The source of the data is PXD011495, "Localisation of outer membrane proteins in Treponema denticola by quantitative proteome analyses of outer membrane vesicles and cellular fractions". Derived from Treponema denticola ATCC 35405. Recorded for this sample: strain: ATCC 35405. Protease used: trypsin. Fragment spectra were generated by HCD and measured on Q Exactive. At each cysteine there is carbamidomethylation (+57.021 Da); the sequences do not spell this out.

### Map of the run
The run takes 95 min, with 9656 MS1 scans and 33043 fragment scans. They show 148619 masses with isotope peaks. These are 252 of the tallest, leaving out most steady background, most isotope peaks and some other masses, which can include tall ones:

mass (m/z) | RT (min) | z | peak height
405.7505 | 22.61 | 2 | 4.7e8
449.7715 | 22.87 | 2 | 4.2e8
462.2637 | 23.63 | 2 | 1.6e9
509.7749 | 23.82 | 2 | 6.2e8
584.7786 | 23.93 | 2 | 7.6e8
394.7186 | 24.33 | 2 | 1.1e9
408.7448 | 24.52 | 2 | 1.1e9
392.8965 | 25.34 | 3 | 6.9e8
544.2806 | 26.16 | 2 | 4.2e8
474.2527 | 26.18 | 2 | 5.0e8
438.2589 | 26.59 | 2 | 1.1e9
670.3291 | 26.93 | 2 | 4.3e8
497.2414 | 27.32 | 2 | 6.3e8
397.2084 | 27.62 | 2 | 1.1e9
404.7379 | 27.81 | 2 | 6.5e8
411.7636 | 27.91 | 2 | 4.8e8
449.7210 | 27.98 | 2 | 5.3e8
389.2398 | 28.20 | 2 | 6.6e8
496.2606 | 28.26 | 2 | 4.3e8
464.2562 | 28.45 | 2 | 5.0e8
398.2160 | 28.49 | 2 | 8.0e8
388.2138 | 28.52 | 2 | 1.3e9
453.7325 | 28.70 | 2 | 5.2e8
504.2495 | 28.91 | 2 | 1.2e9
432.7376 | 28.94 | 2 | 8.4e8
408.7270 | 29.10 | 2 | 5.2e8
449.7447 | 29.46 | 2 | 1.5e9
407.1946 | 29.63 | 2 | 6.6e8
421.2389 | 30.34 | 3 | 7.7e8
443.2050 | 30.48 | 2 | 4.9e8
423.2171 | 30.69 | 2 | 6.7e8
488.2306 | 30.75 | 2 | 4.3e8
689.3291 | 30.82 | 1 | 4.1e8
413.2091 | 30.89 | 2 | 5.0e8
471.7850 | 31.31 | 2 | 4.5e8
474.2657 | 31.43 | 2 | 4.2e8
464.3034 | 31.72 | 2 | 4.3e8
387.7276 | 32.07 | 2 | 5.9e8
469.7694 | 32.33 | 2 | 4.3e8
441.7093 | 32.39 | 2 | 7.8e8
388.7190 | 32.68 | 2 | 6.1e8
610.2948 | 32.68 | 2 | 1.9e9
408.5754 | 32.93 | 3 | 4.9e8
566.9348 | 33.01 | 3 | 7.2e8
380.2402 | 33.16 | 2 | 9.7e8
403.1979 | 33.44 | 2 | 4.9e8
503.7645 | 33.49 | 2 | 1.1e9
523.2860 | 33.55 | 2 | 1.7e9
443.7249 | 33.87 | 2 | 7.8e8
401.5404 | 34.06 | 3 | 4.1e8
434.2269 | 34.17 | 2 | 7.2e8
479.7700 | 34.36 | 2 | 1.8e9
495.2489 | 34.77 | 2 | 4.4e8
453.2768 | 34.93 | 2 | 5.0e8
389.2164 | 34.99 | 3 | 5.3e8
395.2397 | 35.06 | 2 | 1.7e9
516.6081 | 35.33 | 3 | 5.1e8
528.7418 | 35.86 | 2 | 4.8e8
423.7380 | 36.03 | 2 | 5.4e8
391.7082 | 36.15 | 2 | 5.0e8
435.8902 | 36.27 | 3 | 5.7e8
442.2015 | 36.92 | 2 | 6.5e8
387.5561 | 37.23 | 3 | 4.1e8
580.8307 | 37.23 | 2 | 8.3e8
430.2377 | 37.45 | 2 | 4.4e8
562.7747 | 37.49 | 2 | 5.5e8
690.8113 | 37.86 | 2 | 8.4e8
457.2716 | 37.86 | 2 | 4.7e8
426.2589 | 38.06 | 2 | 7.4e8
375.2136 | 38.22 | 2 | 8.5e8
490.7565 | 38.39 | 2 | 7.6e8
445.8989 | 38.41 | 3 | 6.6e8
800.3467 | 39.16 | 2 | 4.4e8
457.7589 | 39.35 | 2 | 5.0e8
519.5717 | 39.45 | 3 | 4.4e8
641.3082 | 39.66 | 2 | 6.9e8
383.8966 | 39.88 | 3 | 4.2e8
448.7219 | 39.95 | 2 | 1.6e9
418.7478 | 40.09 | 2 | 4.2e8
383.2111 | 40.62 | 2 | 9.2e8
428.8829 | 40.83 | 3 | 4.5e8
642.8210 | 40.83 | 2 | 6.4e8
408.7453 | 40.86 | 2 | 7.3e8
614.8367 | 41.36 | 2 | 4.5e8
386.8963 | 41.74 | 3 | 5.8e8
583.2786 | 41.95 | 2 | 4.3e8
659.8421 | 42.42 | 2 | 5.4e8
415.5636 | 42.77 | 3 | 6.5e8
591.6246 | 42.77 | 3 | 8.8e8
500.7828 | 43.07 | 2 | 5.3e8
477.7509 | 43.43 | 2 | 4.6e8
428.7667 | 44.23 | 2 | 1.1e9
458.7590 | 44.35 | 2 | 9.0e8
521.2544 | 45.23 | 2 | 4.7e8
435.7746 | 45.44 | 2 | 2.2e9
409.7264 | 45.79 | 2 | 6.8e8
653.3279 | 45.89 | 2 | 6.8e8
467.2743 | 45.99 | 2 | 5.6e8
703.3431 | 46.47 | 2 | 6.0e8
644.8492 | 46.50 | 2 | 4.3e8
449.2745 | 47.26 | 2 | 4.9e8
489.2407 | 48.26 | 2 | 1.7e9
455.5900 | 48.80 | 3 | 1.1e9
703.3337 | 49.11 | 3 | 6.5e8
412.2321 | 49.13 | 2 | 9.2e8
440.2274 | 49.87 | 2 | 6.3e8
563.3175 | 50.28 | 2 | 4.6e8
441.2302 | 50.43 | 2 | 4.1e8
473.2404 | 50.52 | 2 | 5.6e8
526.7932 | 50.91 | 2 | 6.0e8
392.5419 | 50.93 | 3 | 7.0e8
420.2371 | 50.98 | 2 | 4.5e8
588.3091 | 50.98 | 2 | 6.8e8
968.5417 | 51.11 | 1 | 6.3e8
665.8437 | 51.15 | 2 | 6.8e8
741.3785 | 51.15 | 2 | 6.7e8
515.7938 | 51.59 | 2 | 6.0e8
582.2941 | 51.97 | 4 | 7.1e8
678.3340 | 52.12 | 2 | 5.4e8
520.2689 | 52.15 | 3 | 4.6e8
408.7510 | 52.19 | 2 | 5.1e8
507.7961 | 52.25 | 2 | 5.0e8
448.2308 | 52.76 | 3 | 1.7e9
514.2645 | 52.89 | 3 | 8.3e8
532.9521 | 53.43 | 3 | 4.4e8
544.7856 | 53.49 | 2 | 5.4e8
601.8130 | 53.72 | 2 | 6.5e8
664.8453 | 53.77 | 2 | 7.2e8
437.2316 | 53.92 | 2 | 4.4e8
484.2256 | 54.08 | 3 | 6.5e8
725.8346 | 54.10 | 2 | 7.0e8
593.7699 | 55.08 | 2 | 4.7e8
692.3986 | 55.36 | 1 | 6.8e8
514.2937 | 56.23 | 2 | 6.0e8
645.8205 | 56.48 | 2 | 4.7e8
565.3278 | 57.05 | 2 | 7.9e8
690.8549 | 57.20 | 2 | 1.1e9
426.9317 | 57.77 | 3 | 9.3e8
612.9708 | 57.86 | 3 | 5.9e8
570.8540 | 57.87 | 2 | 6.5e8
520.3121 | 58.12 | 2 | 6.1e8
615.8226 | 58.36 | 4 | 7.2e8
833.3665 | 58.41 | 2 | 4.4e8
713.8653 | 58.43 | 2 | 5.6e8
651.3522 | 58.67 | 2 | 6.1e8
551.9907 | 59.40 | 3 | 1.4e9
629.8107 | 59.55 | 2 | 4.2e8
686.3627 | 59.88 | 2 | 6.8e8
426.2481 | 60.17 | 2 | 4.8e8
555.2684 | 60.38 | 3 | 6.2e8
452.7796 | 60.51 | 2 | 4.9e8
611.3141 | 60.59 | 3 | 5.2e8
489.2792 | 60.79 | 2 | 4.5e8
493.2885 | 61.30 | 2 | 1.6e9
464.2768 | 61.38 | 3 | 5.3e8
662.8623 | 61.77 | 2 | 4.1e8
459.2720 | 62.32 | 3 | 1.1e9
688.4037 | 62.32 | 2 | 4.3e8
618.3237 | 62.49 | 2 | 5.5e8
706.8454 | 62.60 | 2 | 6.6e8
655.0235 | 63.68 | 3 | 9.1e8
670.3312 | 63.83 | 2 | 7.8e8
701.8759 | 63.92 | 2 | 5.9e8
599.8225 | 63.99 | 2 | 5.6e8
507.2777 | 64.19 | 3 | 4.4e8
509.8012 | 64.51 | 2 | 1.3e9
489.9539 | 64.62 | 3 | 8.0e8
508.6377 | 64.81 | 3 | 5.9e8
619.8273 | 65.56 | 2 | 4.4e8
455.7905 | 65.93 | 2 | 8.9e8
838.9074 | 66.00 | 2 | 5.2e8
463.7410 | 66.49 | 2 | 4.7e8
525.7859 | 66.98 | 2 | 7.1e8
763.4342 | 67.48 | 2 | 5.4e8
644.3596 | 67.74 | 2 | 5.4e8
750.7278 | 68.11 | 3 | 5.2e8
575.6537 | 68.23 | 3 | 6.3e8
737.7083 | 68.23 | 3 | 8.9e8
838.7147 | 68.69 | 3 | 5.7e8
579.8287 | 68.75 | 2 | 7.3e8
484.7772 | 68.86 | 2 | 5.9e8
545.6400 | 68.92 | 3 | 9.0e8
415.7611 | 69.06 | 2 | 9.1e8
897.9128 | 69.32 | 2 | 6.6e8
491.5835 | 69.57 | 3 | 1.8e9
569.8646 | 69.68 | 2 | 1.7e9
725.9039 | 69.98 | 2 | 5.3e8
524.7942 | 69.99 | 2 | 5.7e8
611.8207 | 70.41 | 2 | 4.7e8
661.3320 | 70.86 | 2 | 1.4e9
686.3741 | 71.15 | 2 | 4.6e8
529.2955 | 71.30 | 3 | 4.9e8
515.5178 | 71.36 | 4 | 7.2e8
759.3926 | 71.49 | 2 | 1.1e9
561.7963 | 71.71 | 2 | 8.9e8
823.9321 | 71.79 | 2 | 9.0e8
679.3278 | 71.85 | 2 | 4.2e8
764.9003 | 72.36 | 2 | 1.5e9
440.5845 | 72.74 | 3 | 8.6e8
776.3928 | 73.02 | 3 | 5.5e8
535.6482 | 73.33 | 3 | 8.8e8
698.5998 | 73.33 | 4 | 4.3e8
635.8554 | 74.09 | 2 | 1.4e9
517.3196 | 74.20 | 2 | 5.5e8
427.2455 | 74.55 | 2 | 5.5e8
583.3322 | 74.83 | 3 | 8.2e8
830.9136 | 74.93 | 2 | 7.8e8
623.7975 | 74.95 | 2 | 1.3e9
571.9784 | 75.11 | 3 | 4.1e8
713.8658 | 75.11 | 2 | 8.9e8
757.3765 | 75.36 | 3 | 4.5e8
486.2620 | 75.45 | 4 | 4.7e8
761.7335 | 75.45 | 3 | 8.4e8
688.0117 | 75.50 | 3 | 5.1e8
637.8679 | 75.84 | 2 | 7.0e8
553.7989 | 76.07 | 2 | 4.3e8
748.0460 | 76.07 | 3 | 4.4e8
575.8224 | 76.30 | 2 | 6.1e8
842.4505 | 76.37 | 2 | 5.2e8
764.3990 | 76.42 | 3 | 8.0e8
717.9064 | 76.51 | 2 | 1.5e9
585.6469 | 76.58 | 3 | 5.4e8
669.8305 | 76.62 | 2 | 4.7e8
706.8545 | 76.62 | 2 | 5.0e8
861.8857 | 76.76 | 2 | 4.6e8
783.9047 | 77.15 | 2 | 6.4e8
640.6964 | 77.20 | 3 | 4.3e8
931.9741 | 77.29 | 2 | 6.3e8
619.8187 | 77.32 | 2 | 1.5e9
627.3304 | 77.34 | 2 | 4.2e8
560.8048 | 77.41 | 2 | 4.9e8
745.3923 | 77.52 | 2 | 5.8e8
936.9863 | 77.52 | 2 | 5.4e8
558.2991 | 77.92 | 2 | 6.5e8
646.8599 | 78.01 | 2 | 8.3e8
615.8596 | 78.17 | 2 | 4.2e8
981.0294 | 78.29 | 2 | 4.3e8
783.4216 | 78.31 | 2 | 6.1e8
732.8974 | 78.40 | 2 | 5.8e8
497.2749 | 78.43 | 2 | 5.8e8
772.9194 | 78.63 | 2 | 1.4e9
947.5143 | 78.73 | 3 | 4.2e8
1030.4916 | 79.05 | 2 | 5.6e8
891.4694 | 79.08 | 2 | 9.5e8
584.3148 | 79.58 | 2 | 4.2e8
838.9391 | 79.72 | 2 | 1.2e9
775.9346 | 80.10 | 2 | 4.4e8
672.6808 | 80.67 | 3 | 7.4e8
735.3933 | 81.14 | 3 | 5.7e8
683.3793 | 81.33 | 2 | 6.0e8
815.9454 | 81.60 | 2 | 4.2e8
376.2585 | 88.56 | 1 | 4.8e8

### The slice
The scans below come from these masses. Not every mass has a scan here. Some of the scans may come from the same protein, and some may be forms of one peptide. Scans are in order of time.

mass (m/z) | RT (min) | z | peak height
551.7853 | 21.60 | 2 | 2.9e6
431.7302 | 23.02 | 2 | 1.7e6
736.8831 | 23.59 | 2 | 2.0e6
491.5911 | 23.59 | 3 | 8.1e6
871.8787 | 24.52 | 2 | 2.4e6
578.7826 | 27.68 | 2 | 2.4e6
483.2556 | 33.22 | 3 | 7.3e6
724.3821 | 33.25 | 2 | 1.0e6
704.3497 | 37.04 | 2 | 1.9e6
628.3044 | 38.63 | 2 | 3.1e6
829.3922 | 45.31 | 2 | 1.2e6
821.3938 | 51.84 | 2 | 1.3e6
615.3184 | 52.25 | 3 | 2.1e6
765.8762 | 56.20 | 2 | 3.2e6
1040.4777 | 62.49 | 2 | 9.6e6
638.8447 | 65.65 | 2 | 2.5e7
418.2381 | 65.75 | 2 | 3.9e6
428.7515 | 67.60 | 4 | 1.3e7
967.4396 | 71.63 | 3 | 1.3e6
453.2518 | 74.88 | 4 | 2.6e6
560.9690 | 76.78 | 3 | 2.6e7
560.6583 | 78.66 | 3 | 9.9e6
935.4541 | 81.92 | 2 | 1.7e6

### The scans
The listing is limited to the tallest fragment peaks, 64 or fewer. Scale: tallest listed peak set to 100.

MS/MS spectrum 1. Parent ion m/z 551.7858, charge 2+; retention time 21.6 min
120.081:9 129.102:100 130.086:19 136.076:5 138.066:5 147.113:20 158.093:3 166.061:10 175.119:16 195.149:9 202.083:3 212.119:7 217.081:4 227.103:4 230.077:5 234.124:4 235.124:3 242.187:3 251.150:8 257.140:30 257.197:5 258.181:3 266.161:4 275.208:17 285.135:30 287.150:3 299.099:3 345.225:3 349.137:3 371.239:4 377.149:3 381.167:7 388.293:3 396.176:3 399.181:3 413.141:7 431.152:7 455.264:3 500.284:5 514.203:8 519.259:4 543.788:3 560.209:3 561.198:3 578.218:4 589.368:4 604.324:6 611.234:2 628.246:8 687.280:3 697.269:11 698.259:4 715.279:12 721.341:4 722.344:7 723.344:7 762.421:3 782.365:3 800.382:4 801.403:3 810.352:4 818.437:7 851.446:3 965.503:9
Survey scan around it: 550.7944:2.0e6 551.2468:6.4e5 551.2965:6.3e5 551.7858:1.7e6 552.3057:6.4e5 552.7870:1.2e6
Match: HFNDNSIKK
Confidence: 0.99
From: Capsular polysaccharide biosynthesis protein (TDE_1437, Q73MS0)
Peak annotations: 120.081 is immonium F, 129.102 is y1-H2O, 130.086 is y1-NH3, 147.113 is y1, 202.083 is int NS, 230.077 is int ND, 242.187 is int IK, 257.140 is a2, 257.197 is y2-H2O, 258.181 is y2-NH3, 275.208 is y2, 285.135 is b2, 349.137 is b6-H2O++, 381.167 is b3-H2O, 388.293 is y3, 399.181 is b3, 431.152 is int NDNS, 514.203 is b4, 589.368 is y5, 628.246 is b5, 687.280 is a6, 697.269 is b6-H2O, 698.259 is b6-NH3, 715.279 is b6, 801.403 is y7-NH3, 810.352 is b7-H2O, 818.437 is y7, 965.503 is y8

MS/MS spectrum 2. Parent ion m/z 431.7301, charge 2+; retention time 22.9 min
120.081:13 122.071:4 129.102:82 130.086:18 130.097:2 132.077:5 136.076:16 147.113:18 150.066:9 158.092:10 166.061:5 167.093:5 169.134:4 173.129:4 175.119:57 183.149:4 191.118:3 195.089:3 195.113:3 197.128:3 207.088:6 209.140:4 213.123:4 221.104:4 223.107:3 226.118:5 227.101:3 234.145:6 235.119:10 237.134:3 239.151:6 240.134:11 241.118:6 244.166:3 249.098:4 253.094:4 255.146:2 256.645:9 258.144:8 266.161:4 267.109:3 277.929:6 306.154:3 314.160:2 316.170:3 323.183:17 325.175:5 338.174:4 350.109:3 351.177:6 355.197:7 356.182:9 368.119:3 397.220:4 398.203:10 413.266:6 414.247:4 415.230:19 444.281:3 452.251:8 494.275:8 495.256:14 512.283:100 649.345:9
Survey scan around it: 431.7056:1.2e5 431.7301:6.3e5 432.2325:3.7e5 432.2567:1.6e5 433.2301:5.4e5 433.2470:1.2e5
Match: unknown

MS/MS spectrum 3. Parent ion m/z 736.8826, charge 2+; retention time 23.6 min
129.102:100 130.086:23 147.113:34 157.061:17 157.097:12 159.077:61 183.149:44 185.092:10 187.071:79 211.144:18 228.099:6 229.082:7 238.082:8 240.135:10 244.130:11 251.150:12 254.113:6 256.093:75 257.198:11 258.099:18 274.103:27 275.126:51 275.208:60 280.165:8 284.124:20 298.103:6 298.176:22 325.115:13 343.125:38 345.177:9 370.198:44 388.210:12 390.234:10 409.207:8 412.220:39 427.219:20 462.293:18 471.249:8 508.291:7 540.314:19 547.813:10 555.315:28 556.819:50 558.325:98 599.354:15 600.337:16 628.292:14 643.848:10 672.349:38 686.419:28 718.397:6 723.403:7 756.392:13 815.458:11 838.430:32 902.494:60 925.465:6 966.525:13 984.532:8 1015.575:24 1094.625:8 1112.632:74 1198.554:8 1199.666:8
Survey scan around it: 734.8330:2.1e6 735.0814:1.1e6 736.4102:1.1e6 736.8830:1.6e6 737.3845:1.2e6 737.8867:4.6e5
Match: DASSPLSEKPADKK
Confidence: 0.99
From: TPR domain protein (TDE_0447, Q73QJ6)
Peak annotations: 129.102 is y1-H2O, 130.086 is y1-NH3, 147.113 is y1, 157.097 is int SP-CO, 159.077 is a2, 183.149 is int PL-CO, 185.092 is int SP, 187.071 is b2, 211.144 is int PL, 244.130 is int DK, 256.093 is b3-H2O, 257.198 is y2-H2O, 274.103 is b3, 275.208 is y2, 280.165 is int SPL-H2O, 284.124 is int PAD, 298.176 is int SPL, 343.125 is b4-H2O, 345.177 is int SEK, 390.234 is y3, 412.220 is int KPAD, 427.219 is int PLSE, 508.291 is y9++, 540.314 is y5-H2O, 547.813 is y10-H2O++, 555.315 is int PLSEK, 556.819 is y10++, 558.325 is y5, 600.337 is y11++, 643.848 is y12++, 686.419 is y6, 815.458 is y7, 902.494 is y8, 1015.575 is y9, 1094.625 is y10-H2O, 1112.632 is y10, 1198.554 is b12, 1199.666 is y11

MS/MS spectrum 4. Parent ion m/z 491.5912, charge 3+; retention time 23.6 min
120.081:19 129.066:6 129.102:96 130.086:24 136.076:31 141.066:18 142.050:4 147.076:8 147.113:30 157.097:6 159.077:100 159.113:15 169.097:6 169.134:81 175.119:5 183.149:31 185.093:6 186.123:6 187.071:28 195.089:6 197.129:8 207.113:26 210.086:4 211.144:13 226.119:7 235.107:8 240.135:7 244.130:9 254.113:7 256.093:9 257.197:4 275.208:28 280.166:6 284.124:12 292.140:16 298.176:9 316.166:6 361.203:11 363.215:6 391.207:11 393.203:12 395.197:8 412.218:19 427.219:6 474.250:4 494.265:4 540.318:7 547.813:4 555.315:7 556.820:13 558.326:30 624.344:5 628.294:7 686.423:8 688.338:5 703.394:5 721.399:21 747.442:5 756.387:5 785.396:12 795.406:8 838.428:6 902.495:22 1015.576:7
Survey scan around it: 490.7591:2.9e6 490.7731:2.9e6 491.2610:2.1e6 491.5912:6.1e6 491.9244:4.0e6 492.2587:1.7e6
Same neutral mass as scan 3, in a different charge state and at about the same time. Recurring here: that scan's b2, y1, y2, y5, y6, y8, y9 and y10++.
Match: DASSPLSEKPADKK
Confidence: 0.99
From: TPR domain protein (TDE_0447, Q73QJ6)
Peak annotations: 129.102 is y1-H2O, 130.086 is y1-NH3, 147.113 is y1, 159.077 is a2, 187.071 is b2, 256.093 is b3-H2O, 257.197 is y2-H2O, 275.208 is y2, 280.166 is int SPL-H2O, 284.124 is int PAD, 298.176 is int SPL, 412.218 is int KPAD, 427.219 is int PLSE, 540.318 is y5-H2O, 547.813 is y10-H2O++, 555.315 is int PLSEK, 556.820 is y10++, 558.326 is y5, 686.423 is y6, 902.495 is y8, 1015.576 is y9

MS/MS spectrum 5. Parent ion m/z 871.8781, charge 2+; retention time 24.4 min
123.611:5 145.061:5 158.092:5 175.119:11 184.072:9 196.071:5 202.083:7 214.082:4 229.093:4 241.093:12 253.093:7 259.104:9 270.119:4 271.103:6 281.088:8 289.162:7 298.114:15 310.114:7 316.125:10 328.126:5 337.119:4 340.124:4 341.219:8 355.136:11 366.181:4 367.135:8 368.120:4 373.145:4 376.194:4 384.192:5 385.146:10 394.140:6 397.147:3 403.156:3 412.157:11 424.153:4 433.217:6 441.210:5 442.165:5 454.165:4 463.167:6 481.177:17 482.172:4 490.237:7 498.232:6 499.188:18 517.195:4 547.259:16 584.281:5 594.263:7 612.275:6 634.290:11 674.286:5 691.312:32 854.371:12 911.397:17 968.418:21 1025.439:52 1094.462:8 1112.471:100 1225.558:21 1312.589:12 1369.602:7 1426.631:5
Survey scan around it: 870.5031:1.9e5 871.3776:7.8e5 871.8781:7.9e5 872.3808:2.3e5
Match: unassigned

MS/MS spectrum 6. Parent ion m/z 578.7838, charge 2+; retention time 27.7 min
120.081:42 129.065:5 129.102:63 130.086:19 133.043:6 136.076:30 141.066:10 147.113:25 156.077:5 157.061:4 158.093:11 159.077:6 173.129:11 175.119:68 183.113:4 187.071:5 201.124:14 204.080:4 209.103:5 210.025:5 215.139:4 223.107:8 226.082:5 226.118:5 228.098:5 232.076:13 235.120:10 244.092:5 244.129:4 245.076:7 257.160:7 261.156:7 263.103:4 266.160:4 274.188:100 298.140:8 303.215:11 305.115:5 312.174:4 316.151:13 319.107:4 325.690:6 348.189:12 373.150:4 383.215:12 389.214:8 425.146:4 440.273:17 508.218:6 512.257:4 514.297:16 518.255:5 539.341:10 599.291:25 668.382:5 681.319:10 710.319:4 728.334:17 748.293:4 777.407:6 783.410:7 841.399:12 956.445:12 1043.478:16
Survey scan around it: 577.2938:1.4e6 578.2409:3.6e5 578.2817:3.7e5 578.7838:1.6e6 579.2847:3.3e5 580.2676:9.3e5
Match: ISDLESEAHR
Confidence: 0.99
From: Membrane protein, putative (TDE_1512, Q73MJ6)
Peak annotations: 158.093 is y1-NH3, 173.129 is a2, 175.119 is y1, 183.113 is b2-H2O, 201.124 is b2, 298.140 is b3-H2O, 316.151 is b3, 383.215 is y3, 512.257 is y4, 599.291 is y5, 710.319 is y6-H2O, 728.334 is y6, 956.445 is y8, 1043.478 is y9

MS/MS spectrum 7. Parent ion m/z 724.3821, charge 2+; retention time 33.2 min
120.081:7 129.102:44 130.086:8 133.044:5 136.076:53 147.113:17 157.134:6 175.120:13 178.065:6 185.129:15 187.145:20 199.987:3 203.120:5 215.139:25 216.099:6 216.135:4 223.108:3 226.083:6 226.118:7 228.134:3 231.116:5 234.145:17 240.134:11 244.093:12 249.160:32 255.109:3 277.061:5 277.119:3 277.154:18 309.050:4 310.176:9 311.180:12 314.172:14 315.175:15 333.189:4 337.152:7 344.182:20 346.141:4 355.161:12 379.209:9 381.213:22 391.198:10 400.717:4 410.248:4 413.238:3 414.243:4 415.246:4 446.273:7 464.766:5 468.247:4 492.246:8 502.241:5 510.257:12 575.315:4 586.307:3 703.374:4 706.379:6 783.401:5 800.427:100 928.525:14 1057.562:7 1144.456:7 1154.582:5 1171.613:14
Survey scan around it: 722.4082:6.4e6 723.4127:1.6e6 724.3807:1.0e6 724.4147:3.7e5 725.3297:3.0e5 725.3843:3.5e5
Match: YLNEKPQEISAR
Confidence: 0.99
From: TPR domain protein (TDE_0447, Q73QJ6)
Peak annotations: 136.076 is immonium Y, 175.120 is y1, 216.099 is int NE-CO, 226.083 is int NE-H2O, 226.118 is int PQ, 228.134 is int LN, 244.093 is int NE, 249.160 is a2, 277.154 is b2, 315.175 is y3-H2O, 333.189 is y3, 337.152 is int PQE-H2O, 355.161 is int PQE, 391.198 is b3, 400.717 is y7++, 446.273 is y4, 464.766 is y8++, 468.247 is int PQEI, 575.315 is y5, 586.307 is y10++, 703.374 is y6, 783.401 is y7-NH3, 800.427 is y7, 928.525 is y8, 1057.562 is y9, 1154.582 is y10-NH3, 1171.613 is y10

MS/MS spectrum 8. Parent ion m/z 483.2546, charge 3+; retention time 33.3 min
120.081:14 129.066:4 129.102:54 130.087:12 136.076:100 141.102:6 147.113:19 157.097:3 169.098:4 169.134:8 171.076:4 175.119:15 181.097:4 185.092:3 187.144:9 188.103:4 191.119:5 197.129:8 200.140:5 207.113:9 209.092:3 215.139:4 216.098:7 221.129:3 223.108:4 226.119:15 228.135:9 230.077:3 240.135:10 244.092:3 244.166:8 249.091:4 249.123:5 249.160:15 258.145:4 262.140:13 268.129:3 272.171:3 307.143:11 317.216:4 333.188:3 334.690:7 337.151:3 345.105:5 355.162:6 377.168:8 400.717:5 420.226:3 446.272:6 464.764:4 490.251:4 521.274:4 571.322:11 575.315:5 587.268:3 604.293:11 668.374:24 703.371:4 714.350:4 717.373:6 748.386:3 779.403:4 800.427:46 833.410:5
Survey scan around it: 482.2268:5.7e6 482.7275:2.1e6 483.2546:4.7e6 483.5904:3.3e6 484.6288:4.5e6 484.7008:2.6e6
Same neutral mass as scan 7, in a different charge state and at about the same time. The peaks in common include that scan's y1, y3, y4, y5, y6, y7, y7++ and y8++.
Match: YLNEKPQEISAR
Confidence: 0.99
From: TPR domain protein (TDE_0447, Q73QJ6)
Peak annotations: 136.076 is immonium Y, 175.119 is y1, 249.160 is a2, 333.188 is y3, 337.151 is int PQE-H2O, 355.162 is int PQE, 400.717 is y7++, 446.272 is y4, 464.764 is y8++, 575.315 is y5, 703.371 is y6, 800.427 is y7

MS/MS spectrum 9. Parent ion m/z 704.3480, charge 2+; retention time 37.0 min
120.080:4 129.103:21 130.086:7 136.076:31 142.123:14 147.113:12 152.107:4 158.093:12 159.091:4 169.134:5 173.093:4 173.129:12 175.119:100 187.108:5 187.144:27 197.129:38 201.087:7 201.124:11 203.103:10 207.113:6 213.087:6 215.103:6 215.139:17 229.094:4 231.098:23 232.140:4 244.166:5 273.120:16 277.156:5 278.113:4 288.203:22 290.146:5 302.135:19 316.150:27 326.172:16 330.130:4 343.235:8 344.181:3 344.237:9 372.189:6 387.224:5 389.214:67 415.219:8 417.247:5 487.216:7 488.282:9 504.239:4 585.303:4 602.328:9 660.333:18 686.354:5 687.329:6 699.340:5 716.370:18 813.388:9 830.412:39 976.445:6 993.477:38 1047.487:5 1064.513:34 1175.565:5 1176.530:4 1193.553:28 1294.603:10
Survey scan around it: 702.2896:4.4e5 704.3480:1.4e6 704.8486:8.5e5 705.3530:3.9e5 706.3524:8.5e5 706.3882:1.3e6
Match: ITEAYNNNAELR
Confidence: 0.99
From: Membrane protein, putative (TDE_1512, Q73MJ6)
Peak annotations: 136.076 is immonium Y, 158.093 is y1-NH3, 173.093 is int EA-CO, 175.119 is y1, 187.144 is a2, 197.129 is b2-H2O, 201.087 is int EA, 203.103 is int TE-CO, 213.087 is int TE-H2O, 215.139 is b2, 229.094 is int NN, 231.098 is int TE, 278.113 is int YN, 288.203 is y2, 302.135 is int TEA, 326.172 is b3-H2O, 344.181 is b3, 387.224 is a4, 415.219 is b4, 417.247 is y3, 488.282 is y4, 585.303 is y5-NH3, 602.328 is y5, 699.340 is y6-NH3, 716.370 is y6, 813.388 is y7-NH3, 830.412 is y7, 976.445 is y8-NH3, 993.477 is y8, 1047.487 is y9-NH3, 1064.513 is y9, 1176.530 is y10-NH3, 1193.553 is y10, 1294.603 is y11

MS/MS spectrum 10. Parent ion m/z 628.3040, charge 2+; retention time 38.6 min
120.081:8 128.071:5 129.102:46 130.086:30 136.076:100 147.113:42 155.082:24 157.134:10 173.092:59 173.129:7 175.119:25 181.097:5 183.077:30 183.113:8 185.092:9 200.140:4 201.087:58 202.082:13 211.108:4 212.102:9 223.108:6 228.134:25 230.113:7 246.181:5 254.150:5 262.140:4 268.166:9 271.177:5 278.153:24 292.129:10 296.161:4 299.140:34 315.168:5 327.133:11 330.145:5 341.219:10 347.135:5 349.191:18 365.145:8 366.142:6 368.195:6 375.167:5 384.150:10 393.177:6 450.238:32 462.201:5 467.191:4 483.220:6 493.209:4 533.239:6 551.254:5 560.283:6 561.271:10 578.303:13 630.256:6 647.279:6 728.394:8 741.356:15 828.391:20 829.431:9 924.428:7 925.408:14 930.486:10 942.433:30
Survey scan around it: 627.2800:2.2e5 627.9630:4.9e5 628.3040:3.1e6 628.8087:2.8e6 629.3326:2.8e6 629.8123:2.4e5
Match: EAINSYQTAMK
Confidence: 0.99
From: TPR domain protein (TDE_0447, Q73QJ6)
Peak annotations: 129.102 is y1-H2O, 130.086 is y1-NH3, 136.076 is immonium Y, 147.113 is y1, 173.092 is a2, 183.077 is b2-H2O, 200.140 is int IN-CO, 201.087 is b2, 202.082 is int NS, 212.102 is int QT-H2O, 228.134 is int IN, 230.113 is int QT, 278.153 is y2, 292.129 is int YQ, 296.161 is b3-H2O, 315.168 is int INS, 347.135 is int NSY-H2O, 349.191 is y3, 365.145 is int NSY, 375.167 is int YQT-H2O, 393.177 is int YQT, 450.238 is y4, 560.283 is y5-H2O, 561.271 is y5-NH3, 578.303 is y5, 741.356 is y6, 828.391 is y7, 924.428 is y8-H2O, 925.408 is y8-NH3, 942.433 is y8

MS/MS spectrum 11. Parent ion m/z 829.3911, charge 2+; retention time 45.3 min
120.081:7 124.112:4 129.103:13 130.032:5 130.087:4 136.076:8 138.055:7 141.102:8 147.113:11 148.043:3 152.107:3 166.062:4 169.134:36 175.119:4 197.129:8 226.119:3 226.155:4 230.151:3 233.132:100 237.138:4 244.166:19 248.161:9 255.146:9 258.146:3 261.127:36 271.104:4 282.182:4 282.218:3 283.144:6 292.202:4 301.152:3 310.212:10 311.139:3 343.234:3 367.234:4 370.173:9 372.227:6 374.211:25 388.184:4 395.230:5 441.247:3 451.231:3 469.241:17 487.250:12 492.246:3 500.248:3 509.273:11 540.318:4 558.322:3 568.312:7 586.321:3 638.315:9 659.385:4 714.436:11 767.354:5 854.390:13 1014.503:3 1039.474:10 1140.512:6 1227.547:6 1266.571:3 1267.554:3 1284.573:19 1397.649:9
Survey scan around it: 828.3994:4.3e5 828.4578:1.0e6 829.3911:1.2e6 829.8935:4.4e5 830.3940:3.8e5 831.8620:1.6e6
Match: M(+15.99)IIGSTGQSEENFTK
Confidence: 0.99
From: TPR domain protein (TDE_0447, Q73QJ6)
Peak annotations: 120.081 is immonium F, 129.103 is y1-H2O, 130.087 is y1-NH3, 147.113 is y1, 197.129 is b2-CH4SO, 230.151 is y2-H2O, 233.132 is a2, 248.161 is y2, 258.146 is int IGS, 261.127 is b2, 310.212 is b3-CH4SO, 367.234 is b4-CH4SO, 374.211 is b3, 395.230 is y3, 492.246 is y4-NH3, 500.248 is b5-H2O, 509.273 is y4, 638.315 is y5, 767.354 is y6, 854.390 is y7, 1039.474 is y9, 1140.512 is y10, 1227.547 is y11, 1266.571 is y12-H2O, 1267.554 is y12-NH3, 1284.573 is y12, 1397.649 is y13

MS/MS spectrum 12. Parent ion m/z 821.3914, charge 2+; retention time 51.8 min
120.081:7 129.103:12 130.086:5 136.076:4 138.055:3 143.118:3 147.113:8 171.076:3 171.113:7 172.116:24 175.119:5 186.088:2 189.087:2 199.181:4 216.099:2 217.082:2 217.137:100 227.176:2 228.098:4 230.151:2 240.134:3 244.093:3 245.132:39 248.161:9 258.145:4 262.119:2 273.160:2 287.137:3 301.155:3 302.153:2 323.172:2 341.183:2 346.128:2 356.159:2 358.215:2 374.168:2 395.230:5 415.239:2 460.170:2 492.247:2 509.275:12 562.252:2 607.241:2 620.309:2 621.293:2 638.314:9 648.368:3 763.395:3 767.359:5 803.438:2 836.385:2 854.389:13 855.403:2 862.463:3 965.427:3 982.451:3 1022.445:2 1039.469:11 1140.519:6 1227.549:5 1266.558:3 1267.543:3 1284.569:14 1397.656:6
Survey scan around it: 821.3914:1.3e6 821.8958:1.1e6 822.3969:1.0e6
Relative to scan 11, the neutral mass is about 16.00 Da lighter. Shared peaks include that scan's y5, y6, y7, y9, y10, y11, y12 and y13. Moved by the same mass: scan 11's b2 to 245.132, b3 to 358.215.
Match: MIIGSTGQSEENFTK
Confidence: 0.99
From: TPR domain protein (TDE_0447, Q73QJ6)
Peak annotations: 120.081 is immonium F, 129.103 is y1-H2O, 130.086 is y1-NH3, 143.118 is int IG-CO, 147.113 is y1, 171.076 is int ST-H2O, 171.113 is int IG, 186.088 is int GQ, 189.087 is int ST, 199.181 is int II-CO, 216.099 is int QS, 217.082 is int SE, 217.137 is a2, 227.176 is int II, 230.151 is y2-H2O, 240.134 is int IGS-H2O, 244.093 is int EN, 245.132 is b2, 248.161 is y2, 258.145 is int IGS, 262.119 is int NF, 287.137 is int TGQ, 346.128 is int SEE, 358.215 is b3, 374.168 is int STGQ, 395.230 is y3, 415.239 is b4, 460.170 is int SEEN, 492.247 is y4-NH3, 509.275 is y4, 562.252 is y10-NH3++, 620.309 is y5-H2O, 621.293 is y5-NH3, 638.314 is y5, 767.359 is y6, 836.385 is y7-H2O, 854.389 is y7, 965.427 is y8-NH3, 982.451 is y8, 1022.445 is y9-NH3, 1039.469 is y9, 1140.519 is y10, 1227.549 is y11, 1266.558 is y12-H2O, 1267.543 is y12-NH3, 1284.569 is y12, 1397.656 is y13

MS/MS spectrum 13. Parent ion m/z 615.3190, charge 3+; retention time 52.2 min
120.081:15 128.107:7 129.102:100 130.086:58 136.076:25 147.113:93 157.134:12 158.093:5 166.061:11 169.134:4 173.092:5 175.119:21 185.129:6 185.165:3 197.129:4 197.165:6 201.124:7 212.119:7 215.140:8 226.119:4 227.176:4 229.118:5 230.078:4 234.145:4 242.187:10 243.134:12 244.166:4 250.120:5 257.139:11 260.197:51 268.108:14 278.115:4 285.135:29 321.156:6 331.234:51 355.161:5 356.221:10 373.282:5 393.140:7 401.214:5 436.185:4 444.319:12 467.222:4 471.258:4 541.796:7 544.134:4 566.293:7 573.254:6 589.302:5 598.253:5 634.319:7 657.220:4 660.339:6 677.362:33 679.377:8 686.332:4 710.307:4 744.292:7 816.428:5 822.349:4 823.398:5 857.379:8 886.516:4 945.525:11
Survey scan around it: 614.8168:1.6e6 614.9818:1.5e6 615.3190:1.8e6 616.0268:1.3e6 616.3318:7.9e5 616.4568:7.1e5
Match: not identified

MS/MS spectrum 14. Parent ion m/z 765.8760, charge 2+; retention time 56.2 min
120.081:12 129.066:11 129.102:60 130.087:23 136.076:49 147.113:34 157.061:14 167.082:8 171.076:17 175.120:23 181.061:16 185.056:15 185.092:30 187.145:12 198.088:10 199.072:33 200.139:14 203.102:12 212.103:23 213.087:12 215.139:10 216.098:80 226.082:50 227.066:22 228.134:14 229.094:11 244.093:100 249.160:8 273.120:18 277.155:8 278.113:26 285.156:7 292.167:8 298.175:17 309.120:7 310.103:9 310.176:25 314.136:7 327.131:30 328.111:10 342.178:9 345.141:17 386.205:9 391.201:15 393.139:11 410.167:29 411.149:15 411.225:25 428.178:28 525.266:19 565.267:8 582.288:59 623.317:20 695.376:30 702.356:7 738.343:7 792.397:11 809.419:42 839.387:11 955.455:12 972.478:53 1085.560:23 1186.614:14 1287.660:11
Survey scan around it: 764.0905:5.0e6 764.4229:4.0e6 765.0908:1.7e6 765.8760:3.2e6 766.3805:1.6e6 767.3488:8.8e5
Match: NETTLYNLGNTYK
Confidence: 0.99
From: TPR domain protein (TDE_0447, Q73QJ6)
Peak annotations: 129.102 is y1-H2O, 130.087 is y1-NH3, 136.076 is immonium Y, 147.113 is y1, 185.092 is int TT-H2O, 187.145 is int TL-CO, 200.139 is int NL-CO, 203.102 is int TT, 215.139 is int TL, 216.098 is a2, 226.082 is b2-H2O, 227.066 is b2-NH3, 228.134 is int NL, 244.093 is b2, 249.160 is int LY-CO, 273.120 is int GNT, 277.155 is int LY, 278.113 is int YN, 285.156 is int NLG, 292.167 is y2-H2O, 310.176 is y2, 327.131 is b3-H2O, 328.111 is b3-NH3, 345.141 is b3, 386.205 is int LGNT, 411.225 is y3, 428.178 is b4-H2O, 525.266 is y4, 565.267 is y5-NH3, 582.288 is y5, 695.376 is y6, 792.397 is y7-NH3, 809.419 is y7, 955.455 is y8-NH3, 972.478 is y8, 1085.560 is y9, 1186.614 is y10, 1287.660 is y11

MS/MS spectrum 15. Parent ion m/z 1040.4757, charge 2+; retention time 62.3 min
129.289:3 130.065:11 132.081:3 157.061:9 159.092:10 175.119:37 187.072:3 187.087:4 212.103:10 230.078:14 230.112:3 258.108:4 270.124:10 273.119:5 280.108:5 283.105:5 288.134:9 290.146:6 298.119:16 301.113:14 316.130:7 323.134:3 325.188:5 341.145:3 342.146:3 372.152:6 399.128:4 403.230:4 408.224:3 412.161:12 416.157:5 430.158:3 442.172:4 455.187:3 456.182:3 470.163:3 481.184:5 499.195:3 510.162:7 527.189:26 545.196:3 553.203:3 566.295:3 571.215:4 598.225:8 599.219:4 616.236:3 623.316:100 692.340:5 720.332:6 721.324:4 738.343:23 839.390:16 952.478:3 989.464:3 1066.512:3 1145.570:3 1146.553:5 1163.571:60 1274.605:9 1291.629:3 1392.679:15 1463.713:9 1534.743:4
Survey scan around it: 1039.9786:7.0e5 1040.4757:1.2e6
Match: not identified

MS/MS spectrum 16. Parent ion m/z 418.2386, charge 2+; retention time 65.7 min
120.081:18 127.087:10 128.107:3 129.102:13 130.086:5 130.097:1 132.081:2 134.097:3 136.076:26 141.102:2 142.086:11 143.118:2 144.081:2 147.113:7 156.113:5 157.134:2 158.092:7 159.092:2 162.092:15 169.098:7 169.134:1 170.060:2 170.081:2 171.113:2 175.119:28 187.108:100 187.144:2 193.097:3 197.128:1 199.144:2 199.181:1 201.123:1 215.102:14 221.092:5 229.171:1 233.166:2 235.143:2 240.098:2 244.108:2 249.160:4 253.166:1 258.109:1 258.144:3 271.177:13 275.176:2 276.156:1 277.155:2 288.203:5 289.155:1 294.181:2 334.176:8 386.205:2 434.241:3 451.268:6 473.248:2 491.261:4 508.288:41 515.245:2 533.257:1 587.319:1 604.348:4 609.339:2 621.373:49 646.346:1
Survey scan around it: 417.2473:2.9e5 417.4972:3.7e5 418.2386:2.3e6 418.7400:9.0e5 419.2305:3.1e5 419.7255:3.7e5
Match: DVLGYLR
Confidence: 0.90
From: TPR domain protein (TDE_0447, Q73QJ6)
Peak annotations: 136.076 is immonium Y, 143.118 is int LG-CO, 158.092 is y1-NH3, 171.113 is int LG, 175.119 is y1, 187.108 is a2, 193.097 is int GY-CO, 215.102 is b2, 221.092 is int GY, 249.160 is int YL-CO, 271.177 is y2-NH3, 277.155 is int YL, 288.203 is y2, 334.176 is int LGY, 434.241 is y3-NH3, 451.268 is y3, 491.261 is y4-NH3, 508.288 is y4, 604.348 is y5-NH3, 621.373 is y5

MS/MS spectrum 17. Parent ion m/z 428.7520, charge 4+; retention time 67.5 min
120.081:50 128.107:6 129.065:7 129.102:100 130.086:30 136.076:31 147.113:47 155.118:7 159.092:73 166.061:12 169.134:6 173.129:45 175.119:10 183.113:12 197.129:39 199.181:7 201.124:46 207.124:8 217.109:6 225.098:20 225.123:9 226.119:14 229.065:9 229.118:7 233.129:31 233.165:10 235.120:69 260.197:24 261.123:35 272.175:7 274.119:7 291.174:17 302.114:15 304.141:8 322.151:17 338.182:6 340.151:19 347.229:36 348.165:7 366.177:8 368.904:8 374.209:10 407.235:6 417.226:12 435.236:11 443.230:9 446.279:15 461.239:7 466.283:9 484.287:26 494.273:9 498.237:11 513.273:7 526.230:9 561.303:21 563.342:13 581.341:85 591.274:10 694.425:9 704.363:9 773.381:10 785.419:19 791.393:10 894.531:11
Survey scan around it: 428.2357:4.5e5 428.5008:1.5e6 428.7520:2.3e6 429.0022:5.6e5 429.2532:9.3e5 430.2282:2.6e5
Match: LSDKPYLSLLPHSLK isolated at M+1
Confidence: 0.99
From: TPR domain protein (TDE_0447, Q73QJ6)
Peak annotations: 129.102 is y1-H2O, 130.086 is y1-NH3, 136.076 is immonium Y, 147.113 is y1, 173.129 is a2, 183.113 is b2-H2O, 201.124 is b2, 260.197 is y2, 291.174 is y5++, 304.141 is int PHS-H2O, 322.151 is int PHS, 338.182 is int HSL, 347.229 is y3, 374.209 is int PYL, 435.236 is int LPHS, 461.239 is int PYLS, 466.283 is y4-H2O, 484.287 is y4, 581.341 is y5, 694.425 is y6, 704.363 is b6

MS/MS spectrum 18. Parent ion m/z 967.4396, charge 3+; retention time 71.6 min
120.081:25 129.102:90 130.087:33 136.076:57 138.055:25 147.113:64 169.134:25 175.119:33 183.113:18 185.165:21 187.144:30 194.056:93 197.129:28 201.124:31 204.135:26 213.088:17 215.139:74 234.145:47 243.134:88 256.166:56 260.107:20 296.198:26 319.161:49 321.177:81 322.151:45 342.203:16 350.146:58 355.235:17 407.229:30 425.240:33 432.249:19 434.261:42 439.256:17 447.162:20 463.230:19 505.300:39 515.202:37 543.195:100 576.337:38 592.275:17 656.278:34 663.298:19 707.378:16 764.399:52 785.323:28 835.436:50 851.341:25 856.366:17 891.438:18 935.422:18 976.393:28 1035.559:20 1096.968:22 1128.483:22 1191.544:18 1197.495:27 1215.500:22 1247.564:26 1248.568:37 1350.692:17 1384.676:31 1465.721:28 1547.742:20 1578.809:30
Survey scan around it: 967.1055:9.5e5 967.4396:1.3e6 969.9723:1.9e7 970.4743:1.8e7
Match: no reliable match

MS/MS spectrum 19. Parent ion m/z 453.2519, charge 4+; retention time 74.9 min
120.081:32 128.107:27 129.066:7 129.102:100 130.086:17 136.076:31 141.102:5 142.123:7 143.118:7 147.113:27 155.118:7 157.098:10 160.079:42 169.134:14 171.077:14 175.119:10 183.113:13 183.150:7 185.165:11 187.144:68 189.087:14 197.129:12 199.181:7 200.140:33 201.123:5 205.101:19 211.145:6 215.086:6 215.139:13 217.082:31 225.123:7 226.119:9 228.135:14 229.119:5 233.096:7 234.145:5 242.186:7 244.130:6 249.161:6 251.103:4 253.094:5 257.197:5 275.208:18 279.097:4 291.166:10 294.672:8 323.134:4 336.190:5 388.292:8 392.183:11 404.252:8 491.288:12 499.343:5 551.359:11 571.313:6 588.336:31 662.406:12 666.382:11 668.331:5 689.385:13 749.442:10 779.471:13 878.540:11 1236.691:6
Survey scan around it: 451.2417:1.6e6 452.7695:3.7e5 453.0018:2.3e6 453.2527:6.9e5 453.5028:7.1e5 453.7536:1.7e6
Match: MTINIDDKVLDYLKK isolated at M+1
Confidence: 0.98
From: Uncharacterized protein (TDE_0131, Q73RF8)
Peak annotations: 129.102 is y1-H2O, 130.086 is y1-NH3, 136.076 is immonium Y, 147.113 is y1, 205.101 is a2, 215.086 is b2-H2O, 233.096 is b2, 257.197 is y2-H2O, 275.208 is y2, 388.292 is y3, 392.183 is int LDY, 551.359 is y4, 666.382 is y5, 779.471 is y6, 878.540 is y7, 1236.691 is y10

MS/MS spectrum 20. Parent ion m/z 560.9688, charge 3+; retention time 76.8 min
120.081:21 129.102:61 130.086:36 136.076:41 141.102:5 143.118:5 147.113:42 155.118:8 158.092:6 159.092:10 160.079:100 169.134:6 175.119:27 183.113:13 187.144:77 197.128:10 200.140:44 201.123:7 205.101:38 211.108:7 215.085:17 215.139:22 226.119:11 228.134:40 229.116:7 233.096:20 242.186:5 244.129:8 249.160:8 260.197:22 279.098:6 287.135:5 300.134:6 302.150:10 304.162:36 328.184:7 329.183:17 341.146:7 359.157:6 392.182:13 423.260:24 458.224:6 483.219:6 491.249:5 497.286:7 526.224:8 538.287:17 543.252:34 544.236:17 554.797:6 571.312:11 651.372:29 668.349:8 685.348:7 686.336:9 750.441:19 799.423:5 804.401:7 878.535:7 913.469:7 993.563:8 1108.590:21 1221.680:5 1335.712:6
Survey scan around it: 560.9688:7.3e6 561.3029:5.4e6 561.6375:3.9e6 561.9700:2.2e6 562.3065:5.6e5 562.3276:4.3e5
Match: MTINIDDKVLDYLK
Confidence: 0.99
From: Uncharacterized protein (TDE_0131, Q73RF8)
Peak annotations: 129.102 is y1-H2O, 130.086 is y1-NH3, 136.076 is immonium Y, 147.113 is y1, 205.101 is a2, 215.085 is b2-H2O, 233.096 is b2, 242.186 is y2-H2O, 260.197 is y2, 328.184 is int VLD, 329.183 is int TIN, 359.157 is int DDK, 392.182 is int LDY, 423.260 is y3, 458.224 is int DDKV, 491.249 is int VLDY, 497.286 is y8++, 538.287 is y4, 554.797 is y9++, 651.372 is y5, 750.441 is y6, 878.535 is y7, 993.563 is y8, 1108.590 is y9, 1221.680 is y10, 1335.712 is y11

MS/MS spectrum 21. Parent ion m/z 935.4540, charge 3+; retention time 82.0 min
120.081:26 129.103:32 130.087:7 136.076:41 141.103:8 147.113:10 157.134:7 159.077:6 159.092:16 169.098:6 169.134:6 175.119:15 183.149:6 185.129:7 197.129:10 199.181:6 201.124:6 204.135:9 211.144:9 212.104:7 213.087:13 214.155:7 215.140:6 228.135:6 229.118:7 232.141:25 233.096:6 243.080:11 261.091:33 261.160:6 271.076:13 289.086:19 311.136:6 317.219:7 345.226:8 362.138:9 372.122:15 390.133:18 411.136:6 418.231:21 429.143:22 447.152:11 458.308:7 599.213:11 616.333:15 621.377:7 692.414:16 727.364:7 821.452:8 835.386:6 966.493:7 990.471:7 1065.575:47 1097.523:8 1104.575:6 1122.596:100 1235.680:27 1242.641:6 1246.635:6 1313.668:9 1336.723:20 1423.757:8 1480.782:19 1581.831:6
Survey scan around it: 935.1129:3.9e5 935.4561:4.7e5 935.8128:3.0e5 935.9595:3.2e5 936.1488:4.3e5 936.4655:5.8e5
Match: TKPNWYEALAAIADCYVEMEELGK isolated at M+3
Confidence: 0.75
From: TPR domain protein (TDE_0447, Q73QJ6), if the peptide is right
Peak annotations: 129.103 is y1-H2O, 130.087 is y1-NH3, 136.076 is immonium Y, 147.113 is y1, 159.092 is immonium W, 204.135 is y2, 317.219 is y3, 835.386 is y7, 990.471 is b8, 1097.523 is y9

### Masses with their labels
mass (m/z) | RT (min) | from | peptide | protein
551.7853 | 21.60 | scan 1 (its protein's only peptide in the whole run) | HFNDNSIKK | Capsular polysaccharide biosynthesis protein (Q73MS0) (rests on one peptide)
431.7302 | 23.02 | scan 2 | unknown | -
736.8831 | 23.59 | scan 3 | DASSPLSEKPADKK | TPR domain protein (Q73QJ6)
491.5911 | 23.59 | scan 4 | DASSPLSEKPADKK | TPR domain protein (Q73QJ6)
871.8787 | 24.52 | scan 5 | unknown | -
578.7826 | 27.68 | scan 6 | ISDLESEAHR | Membrane protein, putative (Q73MJ6)
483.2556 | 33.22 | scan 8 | YLNEKPQEISAR | TPR domain protein (Q73QJ6)
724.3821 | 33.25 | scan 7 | YLNEKPQEISAR | TPR domain protein (Q73QJ6)
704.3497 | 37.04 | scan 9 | ITEAYNNNAELR | Membrane protein, putative (Q73MJ6)
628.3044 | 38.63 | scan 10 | EAINSYQTAMK | TPR domain protein (Q73QJ6)
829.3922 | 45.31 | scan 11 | M(+15.99)IIGSTGQSEENFTK | TPR domain protein (Q73QJ6)
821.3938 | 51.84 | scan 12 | MIIGSTGQSEENFTK | TPR domain protein (Q73QJ6)
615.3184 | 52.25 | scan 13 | unknown | -
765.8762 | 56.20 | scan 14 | NETTLYNLGNTYK | TPR domain protein (Q73QJ6)
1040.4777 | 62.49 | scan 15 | unknown | -
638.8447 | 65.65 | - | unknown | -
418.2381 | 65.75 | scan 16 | DVLGYLR | TPR domain protein (Q73QJ6)
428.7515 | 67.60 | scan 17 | LSDKPYLSLLPHSLK isolated at M+1 | TPR domain protein (Q73QJ6)
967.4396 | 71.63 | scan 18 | unknown | -
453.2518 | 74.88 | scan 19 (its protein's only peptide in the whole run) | MTINIDDKVLDYLKK isolated at M+1 | Uncharacterized protein (Q73RF8) (rests on one peptide)
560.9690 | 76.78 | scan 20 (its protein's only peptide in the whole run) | MTINIDDKVLDYLK | Uncharacterized protein (Q73RF8) (rests on one peptide)
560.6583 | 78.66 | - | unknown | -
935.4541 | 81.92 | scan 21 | TKPNWYEALAAIADCYVEMEELGK isolated at M+3 (uncertain) | TPR domain protein (Q73QJ6), if the peptide is right

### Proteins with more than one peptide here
- Scans 3, 4, 7, 8, 10, 11, 12, 14, 16 and 17: 7 peptides of TPR domain protein (TDE_0447, Q73QJ6). These scans cover residues 110-122, 197-207, 238-252, 409-420, 751-764, 855-869 and 959-965 of its 992 residues. Scan 21 may belong here too.
- Scans 6 and 9: 2 peptides of Membrane protein, putative (TDE_1512, Q73MJ6). These scans cover residues 250-261 and 411-420 of its 422 residues.
- Scans 19 and 20: 2 peptides of Uncharacterized protein (TDE_0131, Q73RF8). These scans cover residues 1-15 of its 30 residues.